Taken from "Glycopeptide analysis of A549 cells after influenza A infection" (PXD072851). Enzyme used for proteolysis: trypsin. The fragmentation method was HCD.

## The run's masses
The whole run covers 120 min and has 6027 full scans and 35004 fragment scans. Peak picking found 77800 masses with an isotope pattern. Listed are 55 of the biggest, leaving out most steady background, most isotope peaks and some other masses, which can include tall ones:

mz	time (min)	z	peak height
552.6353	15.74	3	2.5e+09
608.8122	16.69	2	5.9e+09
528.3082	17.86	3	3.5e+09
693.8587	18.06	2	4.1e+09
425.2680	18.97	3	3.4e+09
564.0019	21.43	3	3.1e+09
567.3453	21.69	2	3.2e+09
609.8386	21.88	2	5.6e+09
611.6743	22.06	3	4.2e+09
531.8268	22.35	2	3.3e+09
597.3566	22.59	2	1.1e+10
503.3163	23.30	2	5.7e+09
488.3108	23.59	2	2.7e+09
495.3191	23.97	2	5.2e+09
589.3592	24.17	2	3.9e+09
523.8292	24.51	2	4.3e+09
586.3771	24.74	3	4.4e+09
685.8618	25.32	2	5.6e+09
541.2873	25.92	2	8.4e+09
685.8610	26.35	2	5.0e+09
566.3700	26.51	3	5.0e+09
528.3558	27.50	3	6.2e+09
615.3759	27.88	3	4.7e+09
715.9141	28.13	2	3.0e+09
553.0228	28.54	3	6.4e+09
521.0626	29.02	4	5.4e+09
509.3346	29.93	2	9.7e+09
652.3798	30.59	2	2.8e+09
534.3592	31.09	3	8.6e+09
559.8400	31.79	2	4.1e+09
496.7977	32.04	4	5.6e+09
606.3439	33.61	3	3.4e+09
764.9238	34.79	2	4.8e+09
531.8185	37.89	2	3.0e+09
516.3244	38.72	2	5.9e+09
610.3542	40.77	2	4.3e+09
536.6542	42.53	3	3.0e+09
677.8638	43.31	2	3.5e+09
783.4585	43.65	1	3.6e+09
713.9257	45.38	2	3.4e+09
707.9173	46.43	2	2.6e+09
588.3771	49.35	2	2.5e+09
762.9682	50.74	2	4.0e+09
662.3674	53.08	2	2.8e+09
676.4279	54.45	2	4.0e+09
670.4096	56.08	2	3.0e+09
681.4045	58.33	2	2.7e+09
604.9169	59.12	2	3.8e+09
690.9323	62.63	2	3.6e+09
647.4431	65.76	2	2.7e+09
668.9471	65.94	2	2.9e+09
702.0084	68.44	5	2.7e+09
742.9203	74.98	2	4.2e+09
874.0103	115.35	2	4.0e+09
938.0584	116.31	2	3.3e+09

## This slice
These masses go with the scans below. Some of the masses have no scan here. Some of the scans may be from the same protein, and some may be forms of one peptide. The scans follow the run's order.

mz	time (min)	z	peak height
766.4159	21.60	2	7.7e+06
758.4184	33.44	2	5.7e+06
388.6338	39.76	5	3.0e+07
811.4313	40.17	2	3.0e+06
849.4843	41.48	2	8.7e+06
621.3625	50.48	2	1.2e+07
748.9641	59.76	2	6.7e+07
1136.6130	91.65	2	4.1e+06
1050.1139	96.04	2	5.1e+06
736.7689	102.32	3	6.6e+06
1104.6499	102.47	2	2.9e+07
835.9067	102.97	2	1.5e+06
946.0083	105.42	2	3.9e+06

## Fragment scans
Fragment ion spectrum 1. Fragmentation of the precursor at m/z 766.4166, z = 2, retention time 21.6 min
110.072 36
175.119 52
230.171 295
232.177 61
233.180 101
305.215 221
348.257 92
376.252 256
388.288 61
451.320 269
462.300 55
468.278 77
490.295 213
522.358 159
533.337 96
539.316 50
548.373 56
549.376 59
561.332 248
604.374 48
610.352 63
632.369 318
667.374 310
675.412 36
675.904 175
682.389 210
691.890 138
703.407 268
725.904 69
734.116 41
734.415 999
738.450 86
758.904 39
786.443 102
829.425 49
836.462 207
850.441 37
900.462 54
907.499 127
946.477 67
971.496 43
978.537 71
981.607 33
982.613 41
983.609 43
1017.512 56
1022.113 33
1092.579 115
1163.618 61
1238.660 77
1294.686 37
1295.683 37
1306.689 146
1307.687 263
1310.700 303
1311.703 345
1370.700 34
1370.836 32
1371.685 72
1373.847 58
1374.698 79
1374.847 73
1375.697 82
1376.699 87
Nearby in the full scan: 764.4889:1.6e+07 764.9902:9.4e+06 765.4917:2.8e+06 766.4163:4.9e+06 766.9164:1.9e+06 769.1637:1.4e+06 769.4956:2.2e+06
Peak identities: y1 (451.32) | y2 (522.36) | y3 (682.39) | y4 (829.43) | y5 (900.46) | y6 (971.50) | b1 (376.25) | b2 (490.30) | b3 (561.33) | b4 (632.37) | b5 (703.41) | b6 (850.44) | y5-64 (836.46) | y6-64 (907.50) | y7-64 (978.54) | y8-64 (1092.58) | b6-64 (786.44) | b7-64 (946.48) | b8-64 (1017.51) | a1 (348.26) | a2 (462.30) | a3 (533.34) | a4 (604.37) | a5 (675.41) | prec-64^2 (734.42) | tag ion (305.22)
Assignment: (+304.21)-ANAAAM(+15.99)C(+57.02)AK(+304.21) (prob. 99%)
Protein: Protein SON (SON, P18583)

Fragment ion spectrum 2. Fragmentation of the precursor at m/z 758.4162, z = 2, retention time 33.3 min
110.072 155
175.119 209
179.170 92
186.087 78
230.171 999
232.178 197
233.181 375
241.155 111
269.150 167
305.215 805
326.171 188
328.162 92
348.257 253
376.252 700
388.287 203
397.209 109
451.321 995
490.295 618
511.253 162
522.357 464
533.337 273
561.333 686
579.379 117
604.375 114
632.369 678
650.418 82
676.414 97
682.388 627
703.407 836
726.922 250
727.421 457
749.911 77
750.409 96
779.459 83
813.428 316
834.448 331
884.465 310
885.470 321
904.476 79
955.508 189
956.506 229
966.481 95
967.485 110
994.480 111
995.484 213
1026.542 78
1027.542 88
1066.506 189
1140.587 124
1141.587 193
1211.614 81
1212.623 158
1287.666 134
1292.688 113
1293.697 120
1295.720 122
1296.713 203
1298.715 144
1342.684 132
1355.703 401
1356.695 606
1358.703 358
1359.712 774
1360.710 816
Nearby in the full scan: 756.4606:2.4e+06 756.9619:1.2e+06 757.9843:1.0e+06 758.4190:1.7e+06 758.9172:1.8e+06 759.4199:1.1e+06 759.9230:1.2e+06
Compared with scan 1, this peptide measures about 16.00 Da lighter. Recurring here: that scan's b1, b2, b3, b4, b5, y1, y2 and y3. Moved by the same mass: that scan's b6 to 834.45, y4 to 813.43, y5 to 884.47, y6 to 955.51.
Peak identities: y1 (451.32) | y2 (522.36) | y3 (682.39) | y4 (813.43) | y5 (884.47) | y6 (955.51) | y7 (1026.54) | y8 (1140.59) | b1 (376.25) | b2 (490.30) | b3 (561.33) | b4 (632.37) | b5 (703.41) | b6 (834.45) | b7 (994.48) | a1 (348.26) | a3 (533.34) | a4 (604.38) | a7 (966.48) | prec-17^2 (749.91) | int. NA (186.09) | int. NAAA (328.16) | tag ion (305.22) | prec-17^2 iso1 (750.41) | y5 iso1 (885.47) | y6 iso1 (956.51) | a7 iso1 (967.49) | y7 iso1 (1027.54)
Assignment: (+304.21)-ANAAAMC(+57.02)AK(+304.21) (prob. 99%)
Protein: Protein SON (SON, P18583)

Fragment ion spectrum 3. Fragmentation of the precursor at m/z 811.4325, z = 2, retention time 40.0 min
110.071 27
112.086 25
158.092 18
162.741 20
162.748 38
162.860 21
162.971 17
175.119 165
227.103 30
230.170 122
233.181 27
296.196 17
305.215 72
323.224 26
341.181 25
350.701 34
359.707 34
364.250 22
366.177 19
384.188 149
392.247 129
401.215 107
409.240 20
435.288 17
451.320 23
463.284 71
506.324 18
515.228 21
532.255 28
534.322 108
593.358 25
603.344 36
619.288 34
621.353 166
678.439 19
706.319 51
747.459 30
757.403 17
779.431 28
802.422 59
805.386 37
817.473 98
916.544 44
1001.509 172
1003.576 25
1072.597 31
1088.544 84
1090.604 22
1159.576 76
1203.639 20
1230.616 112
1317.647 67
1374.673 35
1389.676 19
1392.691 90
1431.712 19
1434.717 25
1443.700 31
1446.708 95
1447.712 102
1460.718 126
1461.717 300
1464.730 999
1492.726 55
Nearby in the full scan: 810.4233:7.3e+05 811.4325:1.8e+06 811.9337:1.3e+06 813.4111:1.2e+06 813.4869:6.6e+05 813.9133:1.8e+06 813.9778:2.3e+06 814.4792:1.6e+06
Peak identities: y1 (175.12) | y3 (401.22) | y4 (532.26) | y5 (619.29) | y6 (706.32) | y7 (805.39) | y9 (1001.51) | y10 (1088.54) | y11 (1159.58) | y12 (1230.62) | b1 (392.25) | b2 (463.28) | b3 (534.32) | b4 (621.35) | b6 (817.47) | b7 (916.54) | b8 (1003.58) | b9 (1090.60) | y1-17 (158.09) | y3-17 (384.19) | y4-17 (515.23) | b4-18 (603.34) | b9-18 (1072.60) | b10-18 (1203.64) | a1 (364.25) | a2 (435.29) | a3 (506.32) | a4 (593.36) | prec-18^2 (802.42) | int. PE (227.10) | int. PVV (296.20) | immonium R-17 (112.09) | tag ion (305.22)
Assignment: (+304.21)-SAASPVVSSMPER (prob. 99%)
Protein: Protein SON (SON, P18583)

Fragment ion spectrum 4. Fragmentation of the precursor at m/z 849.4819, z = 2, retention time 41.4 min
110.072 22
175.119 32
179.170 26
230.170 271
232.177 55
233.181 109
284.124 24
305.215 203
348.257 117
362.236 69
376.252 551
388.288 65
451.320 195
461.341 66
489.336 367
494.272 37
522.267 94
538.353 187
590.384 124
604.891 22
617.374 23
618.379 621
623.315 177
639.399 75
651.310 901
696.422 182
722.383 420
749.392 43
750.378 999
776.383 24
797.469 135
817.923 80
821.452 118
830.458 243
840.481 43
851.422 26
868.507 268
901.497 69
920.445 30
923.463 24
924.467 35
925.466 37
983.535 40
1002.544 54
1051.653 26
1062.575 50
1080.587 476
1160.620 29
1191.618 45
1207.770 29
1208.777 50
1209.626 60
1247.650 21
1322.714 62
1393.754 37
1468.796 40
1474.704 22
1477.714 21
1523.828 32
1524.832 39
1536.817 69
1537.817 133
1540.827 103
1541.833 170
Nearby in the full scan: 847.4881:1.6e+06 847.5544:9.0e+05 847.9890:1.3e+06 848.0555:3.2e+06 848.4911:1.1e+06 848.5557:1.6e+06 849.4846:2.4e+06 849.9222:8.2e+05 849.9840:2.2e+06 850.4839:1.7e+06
Peak identities: y1 (451.32) | y2 (538.35) | y3 (639.40) | y4 (696.42) | y5 (797.47) | y6 (868.51) | y7 (983.54) | y8 (1080.59) | y9 (1209.63) | y10 (1322.71) | b1 (376.25) | b2 (489.34) | b3 (618.38) | b5 (830.46) | b6 (901.50) | b7 (1002.54) | b9 (1160.62) | b10 (1247.65) | y8-18 (1062.58) | y9-18 (1191.62) | a1 (348.26) | a2 (461.34) | a3 (590.38) | prec-18^2 (840.48) | int. PDA (284.12) | tag ion (305.22)
Assignment: (+304.21)-ALEPDATGTSK(+304.21) (prob. 99%)
Protein: Protein SON (SON, P18583)

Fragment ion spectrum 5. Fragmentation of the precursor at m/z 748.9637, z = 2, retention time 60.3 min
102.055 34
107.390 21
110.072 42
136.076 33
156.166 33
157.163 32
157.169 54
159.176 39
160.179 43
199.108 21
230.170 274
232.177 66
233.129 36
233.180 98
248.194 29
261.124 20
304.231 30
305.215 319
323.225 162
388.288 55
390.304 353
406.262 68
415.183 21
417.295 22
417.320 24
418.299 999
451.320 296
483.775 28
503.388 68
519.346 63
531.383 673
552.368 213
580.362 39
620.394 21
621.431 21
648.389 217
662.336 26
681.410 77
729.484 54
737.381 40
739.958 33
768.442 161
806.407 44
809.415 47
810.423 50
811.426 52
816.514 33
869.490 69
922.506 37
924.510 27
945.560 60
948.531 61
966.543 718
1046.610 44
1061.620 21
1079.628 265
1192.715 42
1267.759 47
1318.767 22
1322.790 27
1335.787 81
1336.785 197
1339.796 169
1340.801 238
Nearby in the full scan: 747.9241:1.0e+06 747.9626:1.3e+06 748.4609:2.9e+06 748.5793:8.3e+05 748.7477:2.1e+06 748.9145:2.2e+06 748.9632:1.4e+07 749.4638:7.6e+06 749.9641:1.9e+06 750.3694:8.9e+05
Peak identities: y1 (451.32) | y2 (552.37) | y3 (681.41) | y4 (768.44) | y5 (869.49) | y6 (966.54) | y6^2 (483.78) | y7 (1079.63) | b1 (418.30) | b2 (531.38) | b4 (729.48) | b5 (816.51) | b6 (945.56) | b7 (1046.61) | y6-18 (948.53) | y7-18 (1061.62) | a1 (390.30) | a2 (503.39) | prec-18^2 (739.96) | int. PT (199.11) | int. PTSE (415.18) | immonium E (102.06) | tag ion (305.22)
Assignment: (+304.21)-ILPTSETK(+304.21) (prob. 99%)
Protein: Protein SON (SON, P18583)

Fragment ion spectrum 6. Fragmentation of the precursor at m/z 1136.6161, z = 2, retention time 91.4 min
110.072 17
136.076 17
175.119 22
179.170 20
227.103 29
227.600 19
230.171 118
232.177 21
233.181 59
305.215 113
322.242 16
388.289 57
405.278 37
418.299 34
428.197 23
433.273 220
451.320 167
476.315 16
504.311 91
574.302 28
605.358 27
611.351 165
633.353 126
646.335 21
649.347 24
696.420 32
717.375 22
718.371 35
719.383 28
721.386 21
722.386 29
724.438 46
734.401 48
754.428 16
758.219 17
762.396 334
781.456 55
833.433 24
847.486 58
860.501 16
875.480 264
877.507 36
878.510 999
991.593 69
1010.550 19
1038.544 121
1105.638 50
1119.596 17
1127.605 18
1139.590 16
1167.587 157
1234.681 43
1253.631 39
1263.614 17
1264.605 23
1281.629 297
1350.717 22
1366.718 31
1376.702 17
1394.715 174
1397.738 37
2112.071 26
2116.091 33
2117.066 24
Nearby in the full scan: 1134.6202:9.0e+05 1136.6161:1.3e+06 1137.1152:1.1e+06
Peak identities: y1 (451.32) | y2 (611.35) | y3 (724.44) | y4 (781.46) | y5 (878.51) | y6 (991.59) | y7 (1105.64) | y8 (1234.68) | y9 (1397.74) | b1 (433.27) | b2 (504.31) | b3 (633.35) | b4 (762.40) | b5 (875.48) | b6 (1038.54) | b7 (1167.59) | b8 (1281.63) | b9 (1394.72) | b8-18 (1263.61) | b8-17 (1264.61) | b9-18 (1376.70) | a1 (405.28) | a2 (476.32) | a3 (605.36) | a4 (734.40) | a5 (847.49) | a6 (1010.55) | a7 (1139.59) | a8 (1253.63) | a9 (1366.72) | prec-18^2 (1127.61) | int. PGLC(+57.02) (428.20) | immonium Y (136.08) | tag ion (305.22)
Assignment: (+304.21)-QAEEIYENIPGLC(+57.02)K(+304.21) (prob. 99%)
Protein: Ran-binding protein 6 (RANBP6, O60518)

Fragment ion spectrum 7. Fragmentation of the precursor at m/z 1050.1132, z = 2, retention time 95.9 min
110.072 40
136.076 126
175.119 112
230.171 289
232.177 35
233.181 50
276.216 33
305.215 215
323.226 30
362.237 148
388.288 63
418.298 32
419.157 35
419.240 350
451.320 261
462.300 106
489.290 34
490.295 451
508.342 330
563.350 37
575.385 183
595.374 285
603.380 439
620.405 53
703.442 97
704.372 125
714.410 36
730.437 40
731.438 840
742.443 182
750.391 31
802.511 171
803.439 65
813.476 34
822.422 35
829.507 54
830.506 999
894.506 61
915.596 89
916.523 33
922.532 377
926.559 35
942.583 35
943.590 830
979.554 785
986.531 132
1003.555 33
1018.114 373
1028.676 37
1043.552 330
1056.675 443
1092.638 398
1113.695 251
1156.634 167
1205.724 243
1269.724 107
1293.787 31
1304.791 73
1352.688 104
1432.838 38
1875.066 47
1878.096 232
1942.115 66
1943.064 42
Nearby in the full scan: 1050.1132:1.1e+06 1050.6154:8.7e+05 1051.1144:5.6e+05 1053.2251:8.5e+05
Peak identities: y1 (451.32) | y2 (508.34) | y3 (595.37) | y4 (742.44) | y6 (986.53) | y7 (1043.55) | y8 (1156.63) | y9 (1269.72) | b1 (362.24) | b2 (490.30) | b3 (603.38) | b4 (731.44) | b5 (830.51) | b6 (943.59) | b7 (1056.68) | b8 (1113.70) | y6-64 (922.53) | y7-64 (979.55) | y8-64 (1092.64) | y9-64 (1205.72) | y10-64 (1304.79) | b4-17 (714.41) | b5-17 (813.48) | b6-17 (926.56) | b10-64 (1293.79) | a2 (462.30) | a3 (575.39) | a4 (703.44) | a5 (802.51) | a6 (915.60) | a7 (1028.68) | prec-64^2 (1018.11) | tag ion (305.22)
Assignment: (+304.21)-GQIQVILGPM(+15.99)FSGK(+304.21) (prob. 99%)
Protein: Thymidine kinase, cytosolic (TK1, P04183)

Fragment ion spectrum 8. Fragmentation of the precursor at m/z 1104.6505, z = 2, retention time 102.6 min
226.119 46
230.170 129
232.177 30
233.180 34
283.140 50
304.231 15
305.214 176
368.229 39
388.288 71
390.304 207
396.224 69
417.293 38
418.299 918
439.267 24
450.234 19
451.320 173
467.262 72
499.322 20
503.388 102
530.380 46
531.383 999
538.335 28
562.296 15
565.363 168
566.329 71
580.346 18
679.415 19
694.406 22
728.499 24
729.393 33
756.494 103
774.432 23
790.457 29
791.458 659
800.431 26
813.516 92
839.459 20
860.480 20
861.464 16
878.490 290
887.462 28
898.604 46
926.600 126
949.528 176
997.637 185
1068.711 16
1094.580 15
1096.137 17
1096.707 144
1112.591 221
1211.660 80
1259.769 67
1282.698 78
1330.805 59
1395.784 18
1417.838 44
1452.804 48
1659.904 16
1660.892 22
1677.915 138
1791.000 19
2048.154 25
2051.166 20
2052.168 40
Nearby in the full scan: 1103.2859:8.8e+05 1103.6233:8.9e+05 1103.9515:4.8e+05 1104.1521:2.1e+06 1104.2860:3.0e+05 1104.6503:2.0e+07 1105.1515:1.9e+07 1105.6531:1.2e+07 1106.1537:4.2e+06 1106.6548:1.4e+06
Peak identities: y1 (451.32) | y2 (565.36) | y3 (694.41) | y4 (791.46) | y5 (878.49) | y6 (949.53) | y7 (1112.59) | y8 (1211.66) | y9 (1282.70) | y10 (1395.78) | y11 (1452.80) | y13 (1677.92) | y13^2 (839.46) | y14 (1791.00) | b1 (418.30) | b2 (531.38) | b4 (756.49) | b5 (813.52) | b6 (926.60) | b7 (997.64) | b8 (1096.71) | b9 (1259.77) | b10 (1330.81) | b11 (1417.84) | y4-17 (774.43) | y5-18 (860.48) | y5-17 (861.46) | y7-18 (1094.58) | y13-18 (1659.90) | y13-17 (1660.89) | a1 (390.30) | a2 (503.39) | a4 (728.50) | a6 (898.60) | a8 (1068.71) | prec-17^2 (1096.14) | int. PQ (226.12) | int. PQG (283.14) | int. LPQG (396.22) | int. PQGLA (467.26) | int. PQGLAV (566.33) | tag ion (305.21)
Assignment: (+304.21)-LLPQGLAVYASPENK(+304.21) (prob. 99%)
Protein: Large ribosomal subunit protein bL9m (MRPL9, Q9BYD2)

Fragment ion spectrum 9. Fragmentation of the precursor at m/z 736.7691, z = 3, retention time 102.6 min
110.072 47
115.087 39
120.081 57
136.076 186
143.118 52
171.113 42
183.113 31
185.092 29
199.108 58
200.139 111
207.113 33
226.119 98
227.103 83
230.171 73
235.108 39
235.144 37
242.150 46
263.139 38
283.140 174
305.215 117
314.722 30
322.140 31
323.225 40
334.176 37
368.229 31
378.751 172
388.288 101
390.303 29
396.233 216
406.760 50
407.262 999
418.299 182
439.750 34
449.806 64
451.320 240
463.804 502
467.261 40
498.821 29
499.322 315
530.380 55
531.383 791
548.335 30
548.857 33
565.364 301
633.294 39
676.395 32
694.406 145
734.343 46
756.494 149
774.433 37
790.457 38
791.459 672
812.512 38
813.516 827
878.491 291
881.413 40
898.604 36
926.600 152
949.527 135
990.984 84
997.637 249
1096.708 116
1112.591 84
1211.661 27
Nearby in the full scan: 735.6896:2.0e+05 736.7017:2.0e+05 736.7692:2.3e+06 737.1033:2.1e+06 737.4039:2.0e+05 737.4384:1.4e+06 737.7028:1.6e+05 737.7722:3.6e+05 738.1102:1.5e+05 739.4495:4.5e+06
Same neutral mass as scan 8, in a different charge state and at about the same time. The peaks in common include scan 8's y1, y2, y3, y4, y5, y6, y7 and y8.
Peak identities: y1 (451.32) | y2 (565.36) | y3 (694.41) | y4 (791.46) | y4^2 (396.23) | y5 (878.49) | y5^2 (439.75) | y6 (949.53) | y7 (1112.59) | y8 (1211.66) | b1 (418.30) | b2 (531.38) | b4 (756.49) | b5 (813.52) | b6 (926.60) | b7 (997.64) | b8 (1096.71) | y2-17 (548.34) | y3-18 (676.40) | y4-17 (774.43) | a1 (390.30) | a6 (898.60) | int. GL-28 (143.12) | int. GL (171.11) | int. SP (185.09) | int. PE-28 (199.11) | int. YA-28 (207.11) | int. PQ (226.12) | int. PE (227.10) | int. YA (235.11) | int. VY-28 (235.14) | int. GLA (242.15) | int. VY (263.14) | int. PQG (283.14) | int. YAS (322.14) | int. AVY (334.18) | int. PQGLA (467.26) | immonium Y (136.08) | tag ion (305.22)
Assignment: (+304.21)-LLPQGLAVYASPENK(+304.21) (prob. 99%)
Protein: Large ribosomal subunit protein bL9m (MRPL9, Q9BYD2)

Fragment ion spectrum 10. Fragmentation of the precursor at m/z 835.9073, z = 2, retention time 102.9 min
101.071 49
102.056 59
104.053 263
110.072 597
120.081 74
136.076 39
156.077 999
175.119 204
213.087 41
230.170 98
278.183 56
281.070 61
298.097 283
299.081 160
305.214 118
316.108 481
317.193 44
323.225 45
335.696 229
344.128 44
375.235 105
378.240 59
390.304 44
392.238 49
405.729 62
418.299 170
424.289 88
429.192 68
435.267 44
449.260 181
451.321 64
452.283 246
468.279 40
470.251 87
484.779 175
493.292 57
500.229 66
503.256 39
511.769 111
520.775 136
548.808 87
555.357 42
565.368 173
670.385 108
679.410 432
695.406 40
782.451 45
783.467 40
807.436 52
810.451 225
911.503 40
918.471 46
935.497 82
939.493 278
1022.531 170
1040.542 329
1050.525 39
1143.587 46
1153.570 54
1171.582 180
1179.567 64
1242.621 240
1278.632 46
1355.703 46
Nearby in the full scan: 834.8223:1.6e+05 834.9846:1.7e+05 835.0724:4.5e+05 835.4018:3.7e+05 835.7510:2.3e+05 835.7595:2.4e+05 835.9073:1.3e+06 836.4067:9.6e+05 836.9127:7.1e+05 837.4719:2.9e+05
Peak identities: y1 (156.08) | y2 (316.11) | y3 (429.19) | y4 (500.23) | b1 (452.28) | b2 (565.37) | b3 (679.41) | b4 (810.45) | b5 (939.49) | b6 (1040.54) | b7 (1171.58) | b8 (1242.62) | b9 (1355.70) | y2-18 (298.10) | b6-18 (1022.53) | b7-18 (1153.57) | a1 (424.29) | a4 (782.45) | a5 (911.50) | a7 (1143.59) | immonium E (102.06) | immonium M (104.05) | immonium H (110.07) | immonium F (120.08) | tag ion (305.21)
Assignment: (+304.21)-FLNMETMALC(+57.02)H (prob. 99%)
Protein: Calcineurin B homologous protein 3 (TESC, Q96BS2)

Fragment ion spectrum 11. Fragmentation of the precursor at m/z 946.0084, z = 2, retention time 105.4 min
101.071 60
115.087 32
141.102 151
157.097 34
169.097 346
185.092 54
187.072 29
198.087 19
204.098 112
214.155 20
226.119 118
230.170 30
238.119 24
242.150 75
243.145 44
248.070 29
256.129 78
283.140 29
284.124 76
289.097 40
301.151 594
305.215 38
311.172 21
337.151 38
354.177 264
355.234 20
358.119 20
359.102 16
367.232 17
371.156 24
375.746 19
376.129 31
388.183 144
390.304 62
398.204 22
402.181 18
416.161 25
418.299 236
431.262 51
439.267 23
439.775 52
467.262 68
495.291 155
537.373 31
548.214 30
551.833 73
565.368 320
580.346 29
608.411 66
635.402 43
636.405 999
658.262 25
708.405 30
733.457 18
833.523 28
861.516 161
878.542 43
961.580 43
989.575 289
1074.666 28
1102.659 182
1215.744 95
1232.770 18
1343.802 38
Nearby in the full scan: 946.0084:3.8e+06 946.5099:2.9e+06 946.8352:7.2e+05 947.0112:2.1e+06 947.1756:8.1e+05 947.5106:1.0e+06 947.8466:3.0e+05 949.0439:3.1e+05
Peak identities: y2 (204.10) | y3 (301.15) | y4 (388.18) | y5 (548.21) | b1 (418.30) | b2 (565.37) | b3 (636.41) | b4 (733.46) | b5 (861.52) | b6 (989.58) | b7 (1102.66) | b8 (1215.74) | b9 (1343.80) | y2-17 (187.07) | y3-18 (283.14) | y3-17 (284.12) | y4-17 (371.16) | y6-18 (658.26) | a1 (390.30) | a2 (537.37) | a3 (608.41) | a5 (833.52) | a6 (961.58) | a7 (1074.67) | int. AP-28 (141.10) | int. SP-28 (157.10) | int. AP (169.10) | int. SP (185.09) | int. QI-28 (214.16) | int. PQ (226.12) | int. SPA-18 (238.12) | int. QI (242.15) | int. C(+57.02)S (248.07) | int. SPA (256.13) | int. QC(+57.02) (289.10) | int. PQQ (354.18) | int. QIL (355.23) | int. QC(+57.02)S-18 (358.12) | int. QC(+57.02)S (376.13) | int. LQC(+57.02) (402.18) | int. C(+57.02)SPA (416.16) | int. PQQI (467.26) | int. PQQIL (580.35) | int. PQQILQ (708.41) | immonium Q (101.07) | tag ion (305.22)
Assignment: (+304.21)-LFAPQQILQC(+57.02)SPAN (prob. 99%)
Protein: Thymidine kinase, cytosolic (TK1, P04183)

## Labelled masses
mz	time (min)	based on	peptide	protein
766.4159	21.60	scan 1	(+304.21)-ANAAAM(+15.99)C(+57.02)AK(+304.21)	SON
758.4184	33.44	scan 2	(+304.21)-ANAAAMC(+57.02)AK(+304.21)	SON
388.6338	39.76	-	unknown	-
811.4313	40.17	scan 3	(+304.21)-SAASPVVSSMPER	SON
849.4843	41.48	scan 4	(+304.21)-ALEPDATGTSK(+304.21)	SON
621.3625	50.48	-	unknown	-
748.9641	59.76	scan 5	(+304.21)-ILPTSETK(+304.21)	SON
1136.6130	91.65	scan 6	(+304.21)-QAEEIYENIPGLC(+57.02)K(+304.21)	RANBP6
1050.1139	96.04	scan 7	(+304.21)-GQIQVILGPM(+15.99)FSGK(+304.21)	TK1
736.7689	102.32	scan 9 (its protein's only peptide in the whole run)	(+304.21)-LLPQGLAVYASPENK(+304.21)	MRPL9 (rests on one peptide)
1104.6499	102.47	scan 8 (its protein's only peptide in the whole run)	(+304.21)-LLPQGLAVYASPENK(+304.21)	MRPL9 (rests on one peptide)
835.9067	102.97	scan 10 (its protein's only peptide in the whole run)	(+304.21)-FLNMETMALC(+57.02)H	TESC (rests on one peptide)
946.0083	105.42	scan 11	(+304.21)-LFAPQQILQC(+57.02)SPAN	TK1

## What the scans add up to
- Scans 1, 2, 3, 4 and 5: 4 peptides of Protein SON (SON, P18583). These scans cover residues 1566-1573, 1600-1610, 1766-1778 and 2064-2072 of its 2426 residues.
- Scans 7 and 11: 2 peptides of Thymidine kinase, cytosolic (TK1, P04183). These scans cover residues 19-32 and 221-234 of its 234 residues.